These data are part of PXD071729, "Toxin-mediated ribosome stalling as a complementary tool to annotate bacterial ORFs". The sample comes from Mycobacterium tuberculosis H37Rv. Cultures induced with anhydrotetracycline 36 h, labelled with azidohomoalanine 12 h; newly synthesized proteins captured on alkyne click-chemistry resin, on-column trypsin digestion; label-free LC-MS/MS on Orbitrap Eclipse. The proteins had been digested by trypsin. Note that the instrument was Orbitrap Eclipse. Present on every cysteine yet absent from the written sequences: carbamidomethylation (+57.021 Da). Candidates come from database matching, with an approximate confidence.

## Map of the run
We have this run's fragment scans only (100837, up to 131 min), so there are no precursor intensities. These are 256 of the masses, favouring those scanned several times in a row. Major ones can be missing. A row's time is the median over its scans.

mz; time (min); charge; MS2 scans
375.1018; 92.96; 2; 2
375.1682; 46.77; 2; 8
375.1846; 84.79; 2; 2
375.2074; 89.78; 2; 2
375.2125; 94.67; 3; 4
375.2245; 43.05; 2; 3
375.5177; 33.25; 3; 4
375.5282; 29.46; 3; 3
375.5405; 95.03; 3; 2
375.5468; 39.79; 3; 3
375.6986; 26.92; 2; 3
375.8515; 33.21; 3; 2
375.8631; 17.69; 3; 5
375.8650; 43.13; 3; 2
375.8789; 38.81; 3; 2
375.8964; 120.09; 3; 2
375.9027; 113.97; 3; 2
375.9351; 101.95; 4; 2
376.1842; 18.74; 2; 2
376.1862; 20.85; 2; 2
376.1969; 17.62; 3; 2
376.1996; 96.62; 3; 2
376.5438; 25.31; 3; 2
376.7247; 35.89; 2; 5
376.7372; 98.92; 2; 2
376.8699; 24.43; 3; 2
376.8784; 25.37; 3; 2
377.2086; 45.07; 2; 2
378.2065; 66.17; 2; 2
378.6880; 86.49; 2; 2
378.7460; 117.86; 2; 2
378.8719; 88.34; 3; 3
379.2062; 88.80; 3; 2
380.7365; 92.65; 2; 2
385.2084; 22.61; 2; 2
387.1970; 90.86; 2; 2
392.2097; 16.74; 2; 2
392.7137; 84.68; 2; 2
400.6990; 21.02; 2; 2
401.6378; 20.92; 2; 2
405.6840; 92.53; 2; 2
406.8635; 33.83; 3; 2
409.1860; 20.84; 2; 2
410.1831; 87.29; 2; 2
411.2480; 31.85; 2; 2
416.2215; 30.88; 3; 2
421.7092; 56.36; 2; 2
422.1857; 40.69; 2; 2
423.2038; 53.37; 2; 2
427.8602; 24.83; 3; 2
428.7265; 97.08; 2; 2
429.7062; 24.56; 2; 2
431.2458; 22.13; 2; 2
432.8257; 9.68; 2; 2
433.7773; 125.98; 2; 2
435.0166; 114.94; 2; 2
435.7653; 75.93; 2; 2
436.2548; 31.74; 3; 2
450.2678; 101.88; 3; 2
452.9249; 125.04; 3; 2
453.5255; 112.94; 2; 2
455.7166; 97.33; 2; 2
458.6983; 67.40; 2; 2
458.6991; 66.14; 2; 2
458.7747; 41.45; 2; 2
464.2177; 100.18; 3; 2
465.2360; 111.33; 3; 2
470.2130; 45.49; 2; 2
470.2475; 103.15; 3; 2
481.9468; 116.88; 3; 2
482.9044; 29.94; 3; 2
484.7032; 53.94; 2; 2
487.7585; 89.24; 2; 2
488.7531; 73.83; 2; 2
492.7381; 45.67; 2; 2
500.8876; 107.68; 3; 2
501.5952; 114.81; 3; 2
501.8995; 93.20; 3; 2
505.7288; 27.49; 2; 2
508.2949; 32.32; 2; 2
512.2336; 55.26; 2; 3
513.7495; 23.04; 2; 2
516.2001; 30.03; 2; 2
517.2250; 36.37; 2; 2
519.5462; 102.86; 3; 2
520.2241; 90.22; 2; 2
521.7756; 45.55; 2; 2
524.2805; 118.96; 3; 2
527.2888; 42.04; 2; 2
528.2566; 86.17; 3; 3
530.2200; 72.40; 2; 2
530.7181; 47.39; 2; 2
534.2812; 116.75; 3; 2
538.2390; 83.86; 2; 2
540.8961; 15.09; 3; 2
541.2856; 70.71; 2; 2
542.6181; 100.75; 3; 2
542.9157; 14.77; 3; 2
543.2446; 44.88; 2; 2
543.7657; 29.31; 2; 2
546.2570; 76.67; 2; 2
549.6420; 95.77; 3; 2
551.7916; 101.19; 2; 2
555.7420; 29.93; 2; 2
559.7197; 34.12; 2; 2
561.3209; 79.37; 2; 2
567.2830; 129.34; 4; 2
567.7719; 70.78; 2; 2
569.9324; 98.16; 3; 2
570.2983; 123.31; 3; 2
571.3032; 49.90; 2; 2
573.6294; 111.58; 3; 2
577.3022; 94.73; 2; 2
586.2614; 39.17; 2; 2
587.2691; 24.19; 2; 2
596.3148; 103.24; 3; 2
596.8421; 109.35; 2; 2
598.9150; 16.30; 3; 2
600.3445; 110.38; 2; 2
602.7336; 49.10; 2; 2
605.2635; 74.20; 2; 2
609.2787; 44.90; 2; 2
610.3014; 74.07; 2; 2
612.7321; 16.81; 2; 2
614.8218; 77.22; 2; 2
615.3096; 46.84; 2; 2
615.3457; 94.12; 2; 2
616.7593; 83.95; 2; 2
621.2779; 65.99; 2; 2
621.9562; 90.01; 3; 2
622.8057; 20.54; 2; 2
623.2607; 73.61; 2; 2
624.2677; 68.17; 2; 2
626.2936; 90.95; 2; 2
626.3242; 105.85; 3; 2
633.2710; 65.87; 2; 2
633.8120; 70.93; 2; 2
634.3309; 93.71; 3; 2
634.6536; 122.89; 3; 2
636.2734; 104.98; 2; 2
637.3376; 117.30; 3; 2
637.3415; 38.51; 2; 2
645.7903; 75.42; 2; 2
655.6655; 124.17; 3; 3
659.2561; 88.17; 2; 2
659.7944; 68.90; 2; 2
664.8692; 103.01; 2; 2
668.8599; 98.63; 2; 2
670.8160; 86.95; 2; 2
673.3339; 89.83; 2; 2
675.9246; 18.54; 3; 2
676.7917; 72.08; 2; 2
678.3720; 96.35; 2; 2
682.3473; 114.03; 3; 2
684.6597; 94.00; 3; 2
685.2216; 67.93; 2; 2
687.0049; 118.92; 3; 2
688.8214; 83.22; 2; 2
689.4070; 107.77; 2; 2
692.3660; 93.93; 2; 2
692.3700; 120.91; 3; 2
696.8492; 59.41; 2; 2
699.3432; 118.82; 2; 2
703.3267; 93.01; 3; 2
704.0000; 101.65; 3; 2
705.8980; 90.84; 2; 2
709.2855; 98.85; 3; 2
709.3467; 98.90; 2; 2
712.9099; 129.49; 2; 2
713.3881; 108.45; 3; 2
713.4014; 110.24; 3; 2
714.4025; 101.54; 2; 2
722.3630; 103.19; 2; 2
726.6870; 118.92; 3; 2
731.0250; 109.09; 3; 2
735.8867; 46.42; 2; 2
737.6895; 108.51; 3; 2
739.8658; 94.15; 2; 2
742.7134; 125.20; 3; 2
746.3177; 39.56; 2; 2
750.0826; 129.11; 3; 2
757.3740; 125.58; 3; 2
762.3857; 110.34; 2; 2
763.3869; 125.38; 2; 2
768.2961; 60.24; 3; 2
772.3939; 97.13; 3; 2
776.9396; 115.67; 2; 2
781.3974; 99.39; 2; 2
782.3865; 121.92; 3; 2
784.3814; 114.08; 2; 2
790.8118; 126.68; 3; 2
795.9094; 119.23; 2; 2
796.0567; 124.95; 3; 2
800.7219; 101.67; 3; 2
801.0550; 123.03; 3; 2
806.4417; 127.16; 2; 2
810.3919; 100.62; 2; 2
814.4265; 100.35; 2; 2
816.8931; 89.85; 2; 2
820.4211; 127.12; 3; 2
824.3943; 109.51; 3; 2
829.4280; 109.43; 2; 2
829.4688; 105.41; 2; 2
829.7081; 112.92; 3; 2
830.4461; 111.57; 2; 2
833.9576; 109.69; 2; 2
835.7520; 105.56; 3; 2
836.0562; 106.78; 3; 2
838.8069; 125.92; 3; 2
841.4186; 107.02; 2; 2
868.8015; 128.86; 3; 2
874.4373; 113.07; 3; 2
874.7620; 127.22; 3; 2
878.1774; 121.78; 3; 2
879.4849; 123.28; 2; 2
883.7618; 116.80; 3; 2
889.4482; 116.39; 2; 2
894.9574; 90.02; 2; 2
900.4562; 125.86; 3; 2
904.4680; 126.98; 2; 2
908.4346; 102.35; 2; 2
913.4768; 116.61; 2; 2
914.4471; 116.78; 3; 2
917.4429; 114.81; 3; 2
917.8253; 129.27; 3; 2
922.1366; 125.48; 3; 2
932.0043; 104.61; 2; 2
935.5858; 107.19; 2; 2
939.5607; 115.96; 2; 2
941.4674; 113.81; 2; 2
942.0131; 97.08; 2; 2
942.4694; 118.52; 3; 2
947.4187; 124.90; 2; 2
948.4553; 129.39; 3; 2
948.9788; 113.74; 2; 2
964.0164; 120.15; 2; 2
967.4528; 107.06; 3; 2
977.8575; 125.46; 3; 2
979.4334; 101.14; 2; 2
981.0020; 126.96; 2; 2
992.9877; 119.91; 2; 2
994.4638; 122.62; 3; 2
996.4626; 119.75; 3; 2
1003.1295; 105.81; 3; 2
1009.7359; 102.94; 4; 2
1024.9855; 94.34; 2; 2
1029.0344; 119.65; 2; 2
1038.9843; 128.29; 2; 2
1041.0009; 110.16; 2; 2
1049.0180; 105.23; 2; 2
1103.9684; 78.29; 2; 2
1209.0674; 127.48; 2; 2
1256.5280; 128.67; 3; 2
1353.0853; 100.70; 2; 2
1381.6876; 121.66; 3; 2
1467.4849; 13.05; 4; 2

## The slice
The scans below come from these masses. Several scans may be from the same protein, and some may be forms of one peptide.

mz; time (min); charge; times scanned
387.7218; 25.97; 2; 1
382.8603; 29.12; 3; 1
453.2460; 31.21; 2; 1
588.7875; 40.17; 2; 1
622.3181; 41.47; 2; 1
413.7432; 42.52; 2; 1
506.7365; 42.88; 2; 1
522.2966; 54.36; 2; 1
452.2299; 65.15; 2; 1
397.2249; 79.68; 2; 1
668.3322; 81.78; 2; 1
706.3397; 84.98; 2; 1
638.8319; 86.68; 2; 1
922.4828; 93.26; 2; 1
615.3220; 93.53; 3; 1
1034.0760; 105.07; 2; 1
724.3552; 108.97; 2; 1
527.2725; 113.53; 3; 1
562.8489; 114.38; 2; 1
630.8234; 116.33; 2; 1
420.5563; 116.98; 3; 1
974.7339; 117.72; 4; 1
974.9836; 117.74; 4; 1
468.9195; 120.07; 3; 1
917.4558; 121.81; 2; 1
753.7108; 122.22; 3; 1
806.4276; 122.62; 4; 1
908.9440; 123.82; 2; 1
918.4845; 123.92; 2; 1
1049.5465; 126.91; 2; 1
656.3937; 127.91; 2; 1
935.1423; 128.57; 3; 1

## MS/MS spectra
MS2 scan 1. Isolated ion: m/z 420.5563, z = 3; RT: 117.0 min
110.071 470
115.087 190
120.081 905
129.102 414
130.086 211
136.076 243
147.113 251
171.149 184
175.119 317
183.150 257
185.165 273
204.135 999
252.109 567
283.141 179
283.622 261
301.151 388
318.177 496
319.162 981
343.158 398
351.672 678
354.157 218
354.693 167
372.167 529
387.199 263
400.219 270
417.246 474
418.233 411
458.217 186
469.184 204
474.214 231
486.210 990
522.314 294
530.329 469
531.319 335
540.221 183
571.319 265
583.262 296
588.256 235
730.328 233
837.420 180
Putative IDs:
1. AYHNPFIVNGK - almost certain
Assignments: imm H 110.071; imm F 120.081; y1-H2O 129.102; y1-NH3 130.086; imm Y 136.076; y1 147.113; y2 204.135; internal HN 252.109; b5-NH3++ 283.622; y3-NH3 301.151; y3 318.177; b3-H2O 354.157; b3 372.167; y4-NH3 400.219; y4 417.246; a4 458.217; b4-NH3 469.184; b4 486.210; y5 530.329; b5 583.262; b6 730.328

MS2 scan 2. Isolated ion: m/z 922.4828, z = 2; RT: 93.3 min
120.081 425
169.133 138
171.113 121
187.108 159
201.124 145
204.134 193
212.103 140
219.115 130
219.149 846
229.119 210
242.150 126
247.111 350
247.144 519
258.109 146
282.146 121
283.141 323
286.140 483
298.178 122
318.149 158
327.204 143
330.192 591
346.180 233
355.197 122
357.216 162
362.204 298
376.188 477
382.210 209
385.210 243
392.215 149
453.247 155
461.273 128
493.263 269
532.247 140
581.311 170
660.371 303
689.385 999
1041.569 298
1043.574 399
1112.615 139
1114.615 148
Putative IDs:
1. FVEVAADAPNAVAQVSAGK - highly likely
Assignments: imm F 120.081; y2-NH3 187.108; y2 204.134; a2 219.149; internal VAA 242.150; b2 247.144; internal AAD 258.109; internal APN 283.141; y4 362.204; b3 376.188; internal PNAV 382.210; internal PNAVA 453.247; y5 461.273; y7 660.371; y11 1041.569; y12 1112.615
Probably co-isolated: VADVVM(ox)VAPGSIPVTTSGK, 2+, precursor 922.49. Ions: b2 171.113; b3 286.140; b4 385.210; y4 392.215; y5 493.263; y7 689.385; y11 1043.574; y12 1114.615

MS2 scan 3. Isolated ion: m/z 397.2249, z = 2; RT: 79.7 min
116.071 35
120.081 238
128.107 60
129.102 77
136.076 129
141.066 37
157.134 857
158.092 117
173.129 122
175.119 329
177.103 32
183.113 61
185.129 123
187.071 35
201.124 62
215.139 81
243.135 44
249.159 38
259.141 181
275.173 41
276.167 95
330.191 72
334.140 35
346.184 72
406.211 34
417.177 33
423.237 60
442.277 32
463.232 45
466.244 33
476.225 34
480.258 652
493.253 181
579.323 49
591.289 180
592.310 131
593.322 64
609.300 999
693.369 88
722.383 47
Putative IDs:
1. VTVFGNR as its M+1 isotope - highly likely
Assignments: imm F 120.081; y1-NH3 158.092; a2 173.129; y1 175.119; b2-H2O 183.113; b2 201.124; y3 346.184; y4-NH3 476.225; y4 493.253; y6 693.369

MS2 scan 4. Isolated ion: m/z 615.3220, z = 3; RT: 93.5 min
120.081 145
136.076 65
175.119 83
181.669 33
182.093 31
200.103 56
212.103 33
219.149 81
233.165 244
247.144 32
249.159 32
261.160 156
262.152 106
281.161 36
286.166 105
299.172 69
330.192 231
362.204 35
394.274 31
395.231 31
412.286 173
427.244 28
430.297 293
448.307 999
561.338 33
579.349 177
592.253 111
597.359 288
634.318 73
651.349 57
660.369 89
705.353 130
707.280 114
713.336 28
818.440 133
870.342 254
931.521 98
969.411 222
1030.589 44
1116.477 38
Same neutral mass as scan 2, in a different charge state and at about the same time. Recurring here: scan 2's b2, y4 and y7.
Putative IDs:
1. FVEVAADAPNAVAQVSAGK - about even
Assignments: imm F 120.081; a2 219.149; b2 247.144; y6-H2O++ 286.166; y4 362.204; y7 660.369
Probably co-isolated: LFVYDCAADR, 2+, precursor 615.29. Ions: y1 175.119; b2 261.160; y5 592.253; y6 707.280; y7 870.342; y8 969.411; y9 1116.477

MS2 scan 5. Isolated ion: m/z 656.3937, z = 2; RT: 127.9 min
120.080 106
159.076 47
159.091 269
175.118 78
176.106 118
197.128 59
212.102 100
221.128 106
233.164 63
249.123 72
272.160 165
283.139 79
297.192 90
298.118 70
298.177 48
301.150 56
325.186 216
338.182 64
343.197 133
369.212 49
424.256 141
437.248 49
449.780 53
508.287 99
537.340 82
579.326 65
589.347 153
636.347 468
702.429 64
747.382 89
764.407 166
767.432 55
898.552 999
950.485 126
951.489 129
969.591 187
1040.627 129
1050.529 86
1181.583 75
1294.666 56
Putative IDs:
1. SALAAPVLPVFAR - almost certain
Assignments: imm F 120.080; b2 159.076; y1 175.118; internal PV 197.128; b3 272.160; b4-H2O 325.186; b4 343.197; y8++ 449.780; y5 589.347; y6 702.429; y8 898.552; y9 969.591; y10 1040.627
Probably co-isolated: FTPGGLVLTEWQGAAVYR, 3+, precursor 655.68. Ions: b2 249.123; y2 338.182; y3 437.248; y4 508.287; y5 579.326; y6 636.347; y7 764.407; y8 950.485

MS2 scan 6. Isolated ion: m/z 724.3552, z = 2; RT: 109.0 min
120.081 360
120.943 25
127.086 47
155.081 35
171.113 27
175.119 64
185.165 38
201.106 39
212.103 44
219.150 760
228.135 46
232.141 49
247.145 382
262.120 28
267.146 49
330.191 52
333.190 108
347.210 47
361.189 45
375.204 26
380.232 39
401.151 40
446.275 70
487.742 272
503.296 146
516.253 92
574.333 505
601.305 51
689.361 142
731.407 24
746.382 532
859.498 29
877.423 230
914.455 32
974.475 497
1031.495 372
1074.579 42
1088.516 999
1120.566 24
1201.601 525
Putative IDs:
1. QVVDVWTGWSDR - about even
Assignments: y1 175.119; b2 228.135
Probably co-isolated: FVLGGPMGDAGLTGR, 2+, precursor 724.37. Ions: y2 232.141; b2 247.145; y3 333.190; y4 446.275; y5 503.296; y6 574.333; y7 689.361; y8 746.382; y9 877.423; y10 974.475; y11 1031.495; y12 1088.516; y13 1201.601

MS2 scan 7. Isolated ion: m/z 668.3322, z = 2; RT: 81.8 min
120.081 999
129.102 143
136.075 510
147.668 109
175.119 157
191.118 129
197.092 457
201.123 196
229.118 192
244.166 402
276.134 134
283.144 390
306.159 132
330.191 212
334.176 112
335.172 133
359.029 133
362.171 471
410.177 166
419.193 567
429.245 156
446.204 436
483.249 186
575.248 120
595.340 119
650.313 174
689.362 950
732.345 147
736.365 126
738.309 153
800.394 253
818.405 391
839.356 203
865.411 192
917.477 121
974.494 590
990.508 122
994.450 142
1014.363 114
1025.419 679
Putative IDs:
1. (ac)-TAFGVEPYGQPK - almost certain
Assignments: imm F 120.081; y1-H2O 129.102; imm Y 136.075; b2-H2O 197.092; internal VE-CO 201.123; internal VE 229.118; y2 244.166; internal AFG 276.134; a3 334.176; b3 362.171; b4 419.193; y4 429.245; internal PYGQ 446.204; y6 689.362; y7-H2O 800.394; y7 818.405; y8 917.477; y9 974.494

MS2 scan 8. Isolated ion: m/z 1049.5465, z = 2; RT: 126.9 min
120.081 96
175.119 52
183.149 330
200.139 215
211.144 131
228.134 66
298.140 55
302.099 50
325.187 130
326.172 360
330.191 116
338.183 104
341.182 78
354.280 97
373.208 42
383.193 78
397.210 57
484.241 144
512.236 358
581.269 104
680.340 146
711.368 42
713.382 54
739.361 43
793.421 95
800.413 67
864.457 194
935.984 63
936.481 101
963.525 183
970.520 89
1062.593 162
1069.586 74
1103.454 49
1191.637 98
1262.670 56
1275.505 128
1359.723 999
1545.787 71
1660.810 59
Putative IDs:
1. NLPIDGEPAEVVALVNEYR - almost certain
Assignments: y1 175.119; internal LP-CO 183.149; a2 200.139; internal LP 211.144; b2 228.134; internal EPA 298.140; internal DGE 302.099; b3 325.187; internal PID 326.172; y2 338.183; internal PIDG 383.193; internal PAEV 397.210; internal PIDGE 512.236; y4 581.269; y5 680.340; a7 711.368; b7 739.361; y6 793.421; y7 864.457; y17++ 935.984; y17++ iso1 936.481; y8 963.525; y9 1062.593; y10 1191.637; y11 1262.670; y12 1359.723; y14 1545.787; y15 1660.810

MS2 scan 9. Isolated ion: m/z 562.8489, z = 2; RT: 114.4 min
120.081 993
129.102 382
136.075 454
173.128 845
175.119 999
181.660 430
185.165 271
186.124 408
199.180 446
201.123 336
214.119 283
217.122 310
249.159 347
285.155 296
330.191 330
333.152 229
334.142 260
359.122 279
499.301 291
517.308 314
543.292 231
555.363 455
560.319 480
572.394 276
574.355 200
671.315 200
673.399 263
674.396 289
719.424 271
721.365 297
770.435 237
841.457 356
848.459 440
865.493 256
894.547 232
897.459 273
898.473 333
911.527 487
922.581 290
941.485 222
Putative IDs:
1. VNSIRPGLIR - highly likely
Assignments: y1 175.119; a2 186.124; b2 214.119; y5 555.363; y8-NH3 894.547

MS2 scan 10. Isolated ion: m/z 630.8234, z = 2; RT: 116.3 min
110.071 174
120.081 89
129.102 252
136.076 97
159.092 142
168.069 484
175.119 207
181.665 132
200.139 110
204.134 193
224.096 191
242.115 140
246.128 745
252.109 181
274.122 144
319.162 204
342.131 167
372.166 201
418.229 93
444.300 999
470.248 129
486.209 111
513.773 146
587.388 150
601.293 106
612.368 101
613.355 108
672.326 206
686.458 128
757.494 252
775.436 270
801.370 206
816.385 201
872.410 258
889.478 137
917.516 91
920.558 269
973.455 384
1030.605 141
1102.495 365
Relative to scan 1, the neutral mass is about 0.99 Da heavier. Recurring here: that scan's b3, b4 and y2. Moved by the same mass: scan 1's y3 to 319.162, y4 to 418.229.
Putative IDs:
1. AYHNPFIVN(deam)GK - almost certain
Assignments: imm H 110.071; imm F 120.081; y1-H2O 129.102; imm Y 136.076; y2 204.134; y3 319.162; b3 372.166; y4 418.229; b4 486.209; y9++ 513.773; y7 775.436; y8 889.478

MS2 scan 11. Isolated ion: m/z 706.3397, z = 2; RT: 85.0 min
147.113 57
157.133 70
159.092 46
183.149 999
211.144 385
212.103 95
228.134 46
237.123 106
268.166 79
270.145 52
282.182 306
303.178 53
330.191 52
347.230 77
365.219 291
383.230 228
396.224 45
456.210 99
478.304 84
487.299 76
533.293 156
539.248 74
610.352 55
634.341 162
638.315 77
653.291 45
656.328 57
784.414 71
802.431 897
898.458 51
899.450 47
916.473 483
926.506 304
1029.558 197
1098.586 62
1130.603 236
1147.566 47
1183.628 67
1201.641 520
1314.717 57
Putative IDs:
1. TYAGTSDDAELLR - about even
Assignments: a2 237.123; y11 1147.566
Probably co-isolated: PIATINPATGETVK, 2+, precursor 706.39. Ions: y1 147.113; b2 211.144; b3 282.182; y3 347.230; b4 383.230; y5 533.293; b6 610.352; y6 634.341; y8 802.431; y9 916.473; y10 1029.558; y11 1130.603; y12 1201.641

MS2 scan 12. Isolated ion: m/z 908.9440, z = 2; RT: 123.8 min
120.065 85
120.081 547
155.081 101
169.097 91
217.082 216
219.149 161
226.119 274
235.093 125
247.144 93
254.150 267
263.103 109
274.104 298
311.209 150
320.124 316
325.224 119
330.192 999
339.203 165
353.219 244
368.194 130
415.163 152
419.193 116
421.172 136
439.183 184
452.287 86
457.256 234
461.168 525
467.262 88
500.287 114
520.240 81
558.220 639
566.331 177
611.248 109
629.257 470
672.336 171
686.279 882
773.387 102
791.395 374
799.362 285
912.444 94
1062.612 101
Putative IDs:
1. (pyro)-QSFDPAGILNPGVVFGDT - almost certain
Assignments: y1 120.065; imm F 120.081; internal PG 155.081; internal PA 169.097; y2-H2O 217.082; internal VF-CO 219.149; internal PAG 226.119; y2 235.093; internal VF 247.144; internal PGV 254.150; internal FD 263.103; y3-H2O 274.104; internal FGD 320.124; internal PAGI 339.203; internal PGVV 353.219; internal NPGV 368.194; internal VFGD 419.193; y4-H2O 421.172; y4 439.183; internal PAGIL 452.287; b4 461.168; internal PGVVF 500.287; y5-H2O 520.240; b5 558.220; internal PAGILN 566.331; b6-H2O 611.248; b6 629.257; b7 686.279; y8-H2O 773.387; y8 791.395; b8 799.362; b9 912.444

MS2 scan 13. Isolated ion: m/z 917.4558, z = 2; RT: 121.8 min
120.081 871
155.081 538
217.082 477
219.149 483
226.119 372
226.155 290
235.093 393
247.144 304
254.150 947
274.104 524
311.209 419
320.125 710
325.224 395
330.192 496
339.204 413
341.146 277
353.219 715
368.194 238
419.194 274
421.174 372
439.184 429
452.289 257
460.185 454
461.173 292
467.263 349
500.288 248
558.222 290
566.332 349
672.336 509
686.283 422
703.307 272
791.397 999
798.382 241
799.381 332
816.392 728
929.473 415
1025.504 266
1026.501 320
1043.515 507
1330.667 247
Compared with scan 12, this peptide measures about 17.02 Da heavier. Shared peaks include that scan's y2, y4 and y8. Shifted by that mass: scan 12's b7 to 703.307, b8 to 816.392, b9 to 929.473.
Putative IDs:
1. QSFDPAGILNPGVVFGDT - highly likely
Assignments: imm F 120.081; internal PG 155.081; y2-H2O 217.082; internal VF-CO 219.149; internal PAG 226.119; y2 235.093; internal VF 247.144; internal PGV 254.150; y3-H2O 274.104; internal FGD 320.125; internal PAGI 339.204; internal DPAG 341.146; internal PGVV 353.219; internal NPGV 368.194; internal VFGD 419.194; y4-H2O 421.174; y4 439.184; internal PAGIL 452.289; b4-H2O 460.185; b4-NH3 461.173; internal PGVVF 500.288; b5-NH3 558.222; internal PAGILN 566.332; b7-NH3 686.283; b7 703.307; y8 791.397; b8-H2O 798.382; b8 816.392; b9 929.473; b10-H2O 1025.504; b10-NH3 1026.501; b10 1043.515

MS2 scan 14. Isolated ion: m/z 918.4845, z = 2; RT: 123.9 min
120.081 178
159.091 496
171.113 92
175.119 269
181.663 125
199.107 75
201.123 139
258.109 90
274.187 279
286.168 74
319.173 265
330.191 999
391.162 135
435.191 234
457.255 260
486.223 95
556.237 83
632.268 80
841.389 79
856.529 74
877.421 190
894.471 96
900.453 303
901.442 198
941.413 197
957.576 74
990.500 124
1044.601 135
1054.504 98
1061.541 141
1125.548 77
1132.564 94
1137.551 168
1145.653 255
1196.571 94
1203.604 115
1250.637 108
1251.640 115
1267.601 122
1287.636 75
Putative IDs:
1. DAFGADITSTGLLIADVR as its M+1 isotope - highly likely
Assignments: imm F 120.081; y1 175.119; y2 274.187; b4 391.162; y8 856.529; y9 957.576; y10 1044.601; y11 1145.653

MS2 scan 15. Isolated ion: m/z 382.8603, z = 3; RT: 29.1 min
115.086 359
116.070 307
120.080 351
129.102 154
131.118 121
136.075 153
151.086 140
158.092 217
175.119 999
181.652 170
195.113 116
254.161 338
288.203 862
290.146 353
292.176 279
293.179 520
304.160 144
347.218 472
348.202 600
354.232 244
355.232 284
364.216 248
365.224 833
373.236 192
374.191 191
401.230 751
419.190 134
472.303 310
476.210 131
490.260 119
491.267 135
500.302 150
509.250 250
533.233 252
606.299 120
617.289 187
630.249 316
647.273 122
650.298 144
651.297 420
Putative IDs:
1. RPFVNGGEDR - almost certain
Assignments: imm F 120.080; y1-NH3 158.092; y1 175.119; b2 254.161; y2 290.146; a3 373.236; b3 401.230; y3 419.190; a4 472.303; y4 476.210; b4 500.302; y5 533.233; y6-NH3 630.249; y6 647.273

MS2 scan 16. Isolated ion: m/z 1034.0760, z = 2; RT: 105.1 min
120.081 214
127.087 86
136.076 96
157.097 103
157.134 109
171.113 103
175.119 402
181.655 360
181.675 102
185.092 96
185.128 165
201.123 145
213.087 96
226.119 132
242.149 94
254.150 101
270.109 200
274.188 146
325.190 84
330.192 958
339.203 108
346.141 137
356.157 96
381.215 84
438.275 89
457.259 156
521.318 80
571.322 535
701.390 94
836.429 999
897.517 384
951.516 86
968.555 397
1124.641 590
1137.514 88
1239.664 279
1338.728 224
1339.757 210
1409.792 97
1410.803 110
Putative IDs:
1. ALVTATTAVDGVAPVGEQVLR - highly likely
Assignments: a2 157.134; y1 175.119; b2 185.128; internal PVG 254.150; b5-H2O 438.275; y6 701.390; y8 897.517; y9-NH3 951.516; y9 968.555; y11 1124.641; y12 1239.664; y13 1338.728; y14 1409.792; y14 iso1 1410.803

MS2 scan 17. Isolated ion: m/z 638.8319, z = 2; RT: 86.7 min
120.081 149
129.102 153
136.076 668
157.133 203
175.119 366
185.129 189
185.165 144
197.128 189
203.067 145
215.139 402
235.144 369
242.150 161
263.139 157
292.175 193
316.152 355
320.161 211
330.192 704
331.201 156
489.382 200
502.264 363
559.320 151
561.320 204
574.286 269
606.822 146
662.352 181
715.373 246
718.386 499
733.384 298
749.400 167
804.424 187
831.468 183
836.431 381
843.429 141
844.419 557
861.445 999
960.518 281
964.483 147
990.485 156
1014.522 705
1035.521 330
Putative IDs:
1. VYGIENVPTER - almost certain
Assignments: imm Y 136.076; y1 175.119; a2 235.144; b2 263.139; b3 320.161; y4 502.264; y6 715.373; y7 844.419; y9 1014.522
Probably co-isolated: SDLVGAATSVAER, 2+, precursor 638.33. Ions: b2 203.067; b3 316.152; y6 662.352; y7 733.384; y8 804.424; y9 861.445; y10 960.518

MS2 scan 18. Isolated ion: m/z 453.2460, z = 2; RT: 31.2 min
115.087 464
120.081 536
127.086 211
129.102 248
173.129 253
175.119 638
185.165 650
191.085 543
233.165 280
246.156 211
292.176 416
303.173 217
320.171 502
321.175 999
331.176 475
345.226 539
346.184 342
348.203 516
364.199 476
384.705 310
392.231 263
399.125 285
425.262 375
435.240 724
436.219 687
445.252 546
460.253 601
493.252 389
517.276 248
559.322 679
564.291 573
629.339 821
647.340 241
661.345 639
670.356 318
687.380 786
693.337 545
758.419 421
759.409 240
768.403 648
Putative IDs:
1. VITM(ox)VGGGR - more likely than not
Assignments: y1 175.119; a2 185.165; y4 346.184; y5 445.252; y7-CH4SO 629.339; y7 693.337
Probably co-isolated: M(ox)AQVDVAR, 2+, precursor 453.23. Ions: y2 246.156; y3 345.226; y4 460.253; y5 559.322; y6 687.380; y7 758.419

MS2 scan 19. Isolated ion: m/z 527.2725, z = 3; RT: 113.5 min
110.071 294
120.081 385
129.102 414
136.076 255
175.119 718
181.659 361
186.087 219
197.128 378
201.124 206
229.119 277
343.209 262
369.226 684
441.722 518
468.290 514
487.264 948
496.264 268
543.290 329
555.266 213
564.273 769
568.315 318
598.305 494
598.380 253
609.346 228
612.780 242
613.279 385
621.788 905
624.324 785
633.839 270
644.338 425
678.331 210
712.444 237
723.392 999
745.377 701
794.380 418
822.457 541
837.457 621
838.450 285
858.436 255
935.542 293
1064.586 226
Putative IDs:
1. GAGGAMAELVVHPQSR - almost certain
Assignments: imm H 110.071; y1 175.119; b3 186.087; y4 487.264; y10++ 568.315; y5 624.324; y11++ 633.839; y6 723.392; y7 822.457; y8 935.542; y9 1064.586

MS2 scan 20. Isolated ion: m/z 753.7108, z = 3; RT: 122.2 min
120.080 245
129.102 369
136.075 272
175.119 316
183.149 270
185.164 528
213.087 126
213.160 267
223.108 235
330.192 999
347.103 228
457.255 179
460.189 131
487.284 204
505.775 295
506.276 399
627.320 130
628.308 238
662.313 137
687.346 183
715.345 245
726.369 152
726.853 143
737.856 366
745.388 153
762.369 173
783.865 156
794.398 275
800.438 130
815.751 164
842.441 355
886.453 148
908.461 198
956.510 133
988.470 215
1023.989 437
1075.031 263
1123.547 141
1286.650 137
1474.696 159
Putative IDs:
1. LVACDLIGMGASDKLSPSGPDR - almost certain
Assignments: y1 175.119; a2 185.164; b2 213.160; internal ACD 347.103; internal ACDL 460.189; y6 628.308; y7 715.345; y15++ 737.856; y16++ 794.398; b8 842.441; b18++ 908.461; y9 956.510; y19++ 988.470; y20++ 1023.989; y13 1286.650; y15 1474.696

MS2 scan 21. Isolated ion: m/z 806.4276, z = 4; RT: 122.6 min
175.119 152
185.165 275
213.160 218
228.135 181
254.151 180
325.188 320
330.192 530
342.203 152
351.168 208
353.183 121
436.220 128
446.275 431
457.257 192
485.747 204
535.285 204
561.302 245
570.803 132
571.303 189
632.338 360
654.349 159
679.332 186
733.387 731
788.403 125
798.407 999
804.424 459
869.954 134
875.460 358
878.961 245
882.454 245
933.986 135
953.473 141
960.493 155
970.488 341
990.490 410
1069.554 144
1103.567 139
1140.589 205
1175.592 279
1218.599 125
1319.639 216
Putative IDs:
1. VLEVDTANQVAVVQPGVALTDLDAATADTGLR - almost certain
Assignments: y1 175.119; a2 185.165; b2 213.160; internal QV 228.135; internal PGV 254.151; internal VQP 325.188; b3 342.203; y4 446.275; y5 561.302; y6 632.338; y7 733.387; y8 804.424; y18-H2O++ 869.954; y9 875.460; y18++ 878.961; y19-H2O++ 933.986; b9 970.488; y10 990.490; b10 1069.554; y11 1103.567; b11 1140.589; y12 1218.599; y13 1319.639

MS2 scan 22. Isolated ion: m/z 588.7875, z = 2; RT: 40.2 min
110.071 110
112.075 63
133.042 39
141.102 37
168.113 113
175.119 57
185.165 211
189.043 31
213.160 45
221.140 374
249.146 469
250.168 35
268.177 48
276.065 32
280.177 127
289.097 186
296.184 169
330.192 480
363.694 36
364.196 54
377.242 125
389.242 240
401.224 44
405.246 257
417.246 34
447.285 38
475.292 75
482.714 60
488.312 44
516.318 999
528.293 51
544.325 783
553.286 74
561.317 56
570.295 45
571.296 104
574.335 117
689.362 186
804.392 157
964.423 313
Putative IDs:
1. VICGVDKDDR - highly likely
Assignments: imm C(cam) 133.042; y1 175.119; a2 185.165; b2 213.160; y8++ 482.714; y7 804.392; y8 964.423

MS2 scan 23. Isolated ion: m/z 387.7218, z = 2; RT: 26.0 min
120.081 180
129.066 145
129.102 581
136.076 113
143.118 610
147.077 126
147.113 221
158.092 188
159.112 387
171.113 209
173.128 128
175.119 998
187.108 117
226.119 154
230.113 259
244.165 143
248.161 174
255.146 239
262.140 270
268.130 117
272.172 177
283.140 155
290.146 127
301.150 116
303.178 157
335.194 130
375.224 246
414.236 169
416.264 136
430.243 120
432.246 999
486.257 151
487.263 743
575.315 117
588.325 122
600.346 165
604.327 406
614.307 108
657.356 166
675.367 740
Putative IDs:
1. VSGVPSTK - almost certain
Assignments: y1-H2O 129.102; y1 147.113; a2 159.112; b2 187.108; b3-H2O 226.119; y2 248.161; y3 335.194; y4-H2O 414.236; y4 432.246; y7-H2O 657.356; y7 675.367

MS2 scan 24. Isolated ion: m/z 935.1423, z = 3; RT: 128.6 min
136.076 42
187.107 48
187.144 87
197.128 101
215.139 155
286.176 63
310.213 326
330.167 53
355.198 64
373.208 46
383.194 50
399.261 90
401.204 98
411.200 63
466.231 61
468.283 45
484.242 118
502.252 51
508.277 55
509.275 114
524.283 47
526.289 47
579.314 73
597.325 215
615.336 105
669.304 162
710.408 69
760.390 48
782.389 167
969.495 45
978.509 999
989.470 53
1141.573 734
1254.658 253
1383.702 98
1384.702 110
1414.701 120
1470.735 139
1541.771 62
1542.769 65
Putative IDs:
1. VGYAAAFSVPANQLPQTVFDDSHAGLK - about even
Assignments: imm Y 136.076; y18++ 969.495; y9 989.470; y13 1414.701
Probably co-isolated: LTIASEIYPVLCGSAFK, 2+, precursor 935.00. Ions: b2 215.139; b4 399.261; y5 509.275; b6 615.336; y6 669.304; y7 782.389; y9 978.509; y10 1141.573; y11 1254.658; y12 1383.702; y13 1470.735; y14 1541.771

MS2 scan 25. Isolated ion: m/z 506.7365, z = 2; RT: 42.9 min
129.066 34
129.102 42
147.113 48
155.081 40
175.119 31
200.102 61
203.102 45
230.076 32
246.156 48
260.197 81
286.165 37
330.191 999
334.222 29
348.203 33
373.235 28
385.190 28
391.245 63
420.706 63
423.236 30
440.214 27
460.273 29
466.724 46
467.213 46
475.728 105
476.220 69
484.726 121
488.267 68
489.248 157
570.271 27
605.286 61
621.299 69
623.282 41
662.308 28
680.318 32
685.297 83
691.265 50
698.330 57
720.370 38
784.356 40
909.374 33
Putative IDs: not identified

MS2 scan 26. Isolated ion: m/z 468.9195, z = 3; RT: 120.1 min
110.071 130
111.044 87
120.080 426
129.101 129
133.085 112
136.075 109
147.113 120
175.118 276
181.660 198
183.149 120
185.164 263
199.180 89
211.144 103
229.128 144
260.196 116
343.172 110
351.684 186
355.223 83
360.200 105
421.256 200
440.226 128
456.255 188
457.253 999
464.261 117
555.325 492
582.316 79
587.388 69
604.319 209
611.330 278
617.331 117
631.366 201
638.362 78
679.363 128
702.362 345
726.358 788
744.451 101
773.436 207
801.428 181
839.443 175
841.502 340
Putative IDs:
1. RGELVM(ox)VFPGGAR - almost certain
Assignments: imm F 120.080; y1 175.118; y5++ 229.128; b3 343.172; b6++ 351.684; y4 360.200; y5-NH3 440.226; b4 456.255; y5 457.253; b5 555.325; y6 604.319; b6-CH4SO 638.362; b6 702.362; a7 773.436; b7 801.428

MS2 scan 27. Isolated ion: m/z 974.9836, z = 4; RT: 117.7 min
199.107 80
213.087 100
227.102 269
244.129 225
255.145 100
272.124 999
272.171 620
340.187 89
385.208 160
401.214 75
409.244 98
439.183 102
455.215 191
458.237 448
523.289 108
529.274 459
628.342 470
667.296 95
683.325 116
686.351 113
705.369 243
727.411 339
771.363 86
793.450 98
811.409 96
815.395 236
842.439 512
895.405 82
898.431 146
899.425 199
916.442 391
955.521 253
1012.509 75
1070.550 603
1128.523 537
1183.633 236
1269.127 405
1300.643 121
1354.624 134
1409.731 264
Putative IDs:
1. VIAVDAVPTEVAATWQQPEANEETVAYLQYTSGSTR as its M+2 isotope - about even
Assignments: y7 771.363; y8 899.425; y9 1012.509

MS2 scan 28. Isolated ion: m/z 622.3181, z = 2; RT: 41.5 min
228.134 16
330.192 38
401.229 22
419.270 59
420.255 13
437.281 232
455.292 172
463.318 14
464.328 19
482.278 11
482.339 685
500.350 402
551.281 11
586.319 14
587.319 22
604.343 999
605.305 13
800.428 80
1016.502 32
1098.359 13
Putative IDs:
1. VQTDPGGEITAR - about even
Assignments: b2 228.134; y8 800.428; y10 1016.502

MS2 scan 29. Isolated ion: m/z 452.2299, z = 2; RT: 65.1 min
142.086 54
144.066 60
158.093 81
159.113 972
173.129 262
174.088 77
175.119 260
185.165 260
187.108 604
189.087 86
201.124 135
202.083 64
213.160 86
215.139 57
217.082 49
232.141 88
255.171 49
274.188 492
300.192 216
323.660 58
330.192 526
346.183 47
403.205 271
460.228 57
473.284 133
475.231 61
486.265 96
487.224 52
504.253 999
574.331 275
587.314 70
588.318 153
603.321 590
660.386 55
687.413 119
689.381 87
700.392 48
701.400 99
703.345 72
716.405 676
Putative IDs:
1. LSIGADDGR - about even
Assignments: y1-NH3 158.093; a2 173.129; y1 175.119; b2 201.124; y2 232.141; y7 703.345
Probably co-isolated: SVLVTGGNR, 2+, precursor 451.76. Ions: b2 187.108; b3 300.192; y3 346.183; y4 403.205; y5 504.253; y6 603.321; y7 716.405

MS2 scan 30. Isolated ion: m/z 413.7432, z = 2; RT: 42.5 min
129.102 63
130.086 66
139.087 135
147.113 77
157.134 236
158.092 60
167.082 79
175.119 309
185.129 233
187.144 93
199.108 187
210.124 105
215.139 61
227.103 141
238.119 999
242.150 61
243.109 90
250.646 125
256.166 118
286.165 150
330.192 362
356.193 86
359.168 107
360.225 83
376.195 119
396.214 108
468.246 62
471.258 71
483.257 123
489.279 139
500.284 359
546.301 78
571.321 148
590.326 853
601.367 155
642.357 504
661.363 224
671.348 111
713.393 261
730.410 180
Putative IDs:
1. LAAAPLDR - almost certain
Assignments: a2 157.134; y1-NH3 158.092; y1 175.119; b2 185.129; y4++ 250.646; b3 256.166; y5++ 286.165; y4-NH3 483.257; y4 500.284; y5 571.321; y6 642.357; y7 713.393

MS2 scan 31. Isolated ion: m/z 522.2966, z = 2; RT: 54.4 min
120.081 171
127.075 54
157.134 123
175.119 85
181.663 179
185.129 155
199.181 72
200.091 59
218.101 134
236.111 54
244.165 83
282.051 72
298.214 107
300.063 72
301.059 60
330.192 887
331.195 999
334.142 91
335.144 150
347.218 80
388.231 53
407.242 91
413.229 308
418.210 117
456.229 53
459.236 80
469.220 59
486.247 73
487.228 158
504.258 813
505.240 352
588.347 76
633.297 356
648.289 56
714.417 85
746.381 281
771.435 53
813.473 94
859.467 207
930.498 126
Putative IDs:
1. IALIESQGGR - almost certain
Assignments: a2 157.134; y1 175.119; b2 185.129; b3 298.214; y5-H2O 486.247; y5-NH3 487.228; y5 504.258; y6 633.297; y7 746.381; y8 859.467; y9 930.498

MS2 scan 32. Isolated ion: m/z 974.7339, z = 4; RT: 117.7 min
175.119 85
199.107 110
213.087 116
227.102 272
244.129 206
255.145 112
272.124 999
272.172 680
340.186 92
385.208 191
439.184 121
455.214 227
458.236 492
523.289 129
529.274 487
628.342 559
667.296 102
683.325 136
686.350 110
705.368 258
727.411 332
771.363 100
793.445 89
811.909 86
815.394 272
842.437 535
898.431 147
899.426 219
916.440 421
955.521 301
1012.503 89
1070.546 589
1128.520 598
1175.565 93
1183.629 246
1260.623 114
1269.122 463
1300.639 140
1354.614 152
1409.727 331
Putative IDs:
1. VIAVDAVPTEVAATWQQPEANEETVAYLQYTSGSTR as its M+1 isotope - about even
Assignments: y1 175.119; y7 771.363; y8 899.426; y9 1012.503; y10 1175.565

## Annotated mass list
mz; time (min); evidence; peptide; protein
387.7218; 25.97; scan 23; VSGVPSTK; hisB
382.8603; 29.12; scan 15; RPFVNGGEDR; dhaA
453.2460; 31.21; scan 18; VITM(ox)VGGGR (uncertain); SRPBCC family protein (O53408), if the peptide is right
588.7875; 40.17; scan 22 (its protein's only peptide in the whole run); VICGVDKDDR; Uncharacterized protein (A0A654U1P3) (rests on one peptide)
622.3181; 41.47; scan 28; VQTDPGGEITAR (uncertain); Probable monoxygenase (P71662), if the peptide is right
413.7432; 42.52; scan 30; LAAAPLDR; lipD
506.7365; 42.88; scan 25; unknown; -
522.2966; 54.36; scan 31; IALIESQGGR; cds1
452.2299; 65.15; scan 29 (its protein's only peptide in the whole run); LSIGADDGR (uncertain); Rv2184c, if the peptide is right (rests on one peptide)
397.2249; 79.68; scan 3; VTVFGNR as its M+1 isotope; Rv0485
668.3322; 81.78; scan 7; (ac)-TAFGVEPYGQPK; dhaA
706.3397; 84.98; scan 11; TYAGTSDDAELLR (uncertain); mshD, if the peptide is right
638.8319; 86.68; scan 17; VYGIENVPTER; Probable membrane protein (O53962)
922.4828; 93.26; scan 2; FVEVAADAPNAVAQVSAGK; fadD32
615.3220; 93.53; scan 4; FVEVAADAPNAVAQVSAGK (uncertain); fadD32, if the peptide is right
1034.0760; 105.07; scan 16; ALVTATTAVDGVAPVGEQVLR; mshD
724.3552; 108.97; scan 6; QVVDVWTGWSDR (only a guess); lipD, if the peptide is right
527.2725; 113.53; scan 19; GAGGAMAELVVHPQSR; mshD
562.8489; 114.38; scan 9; VNSIRPGLIR; Glucose 1-dehydrogenase (A0ABD4Q838)
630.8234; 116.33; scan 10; AYHNPFIVN(deam)GK; fadD32
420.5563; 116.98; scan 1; AYHNPFIVNGK; fadD32
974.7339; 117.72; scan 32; VIAVDAVPTEVAATWQQPEANEETVAYLQYTSGSTR as its M+1 isotope (uncertain); fadD32, if the peptide is right
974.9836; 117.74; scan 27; VIAVDAVPTEVAATWQQPEANEETVAYLQYTSGSTR as its M+2 isotope (only a guess); fadD32, if the peptide is right
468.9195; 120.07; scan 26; RGELVM(ox)VFPGGAR; Probable membrane protein (O53962)
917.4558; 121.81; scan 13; QSFDPAGILNPGVVFGDT; Rv2280
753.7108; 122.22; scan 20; LVACDLIGMGASDKLSPSGPDR; dhaA
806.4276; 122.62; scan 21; VLEVDTANQVAVVQPGVALTDLDAATADTGLR; Rv2280
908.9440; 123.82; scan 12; (pyro)-QSFDPAGILNPGVVFGDT; Rv2280
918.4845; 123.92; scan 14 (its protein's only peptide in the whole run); DAFGADITSTGLLIADVR as its M+1 isotope; Conserved protein (I6Y9E8) (rests on one peptide)
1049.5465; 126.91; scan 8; NLPIDGEPAEVVALVNEYR; dhaA
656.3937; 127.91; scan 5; SALAAPVLPVFAR; SRPBCC family protein (O53408)
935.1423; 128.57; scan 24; VGYAAAFSVPANQLPQTVFDDSHAGLK (uncertain); fadD32, if the peptide is right

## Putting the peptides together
- Scans 1, 2 and 10: 2 peptides of Long-chain-fatty-acid--AMP ligase FadD32 (fadD32, O53580). These scans cover residues 10-20 and 383-401 of its 637 residues. Scans 4, 24, 27 and 32 may belong here too.
- Scans 7, 8, 15 and 20: 4 peptides of Haloalkane dehalogenase 3 (dhaA, P9WMR9). These scans cover residues 2-13, 59-80, 193-202 and 211-229 of its 300 residues.
- Scans 12, 13 and 21: 2 peptides of Uncharacterized FAD-linked oxidoreductase Rv2280 (Rv2280, P9WIT1). These scans cover residues 96-127 and 442-459 of its 459 residues.
- Scans 16 and 19: 2 peptides of Mycothiol acetyltransferase (mshD, P9WJM7). These scans cover residues 20-40 and 72-87 of its 315 residues. Scan 11 may belong here too.
- Scans 17 and 26: 2 peptides of Probable membrane protein (Rv1920, O53962). These scans cover residues 49-59 and 125-137 of its 287 residues.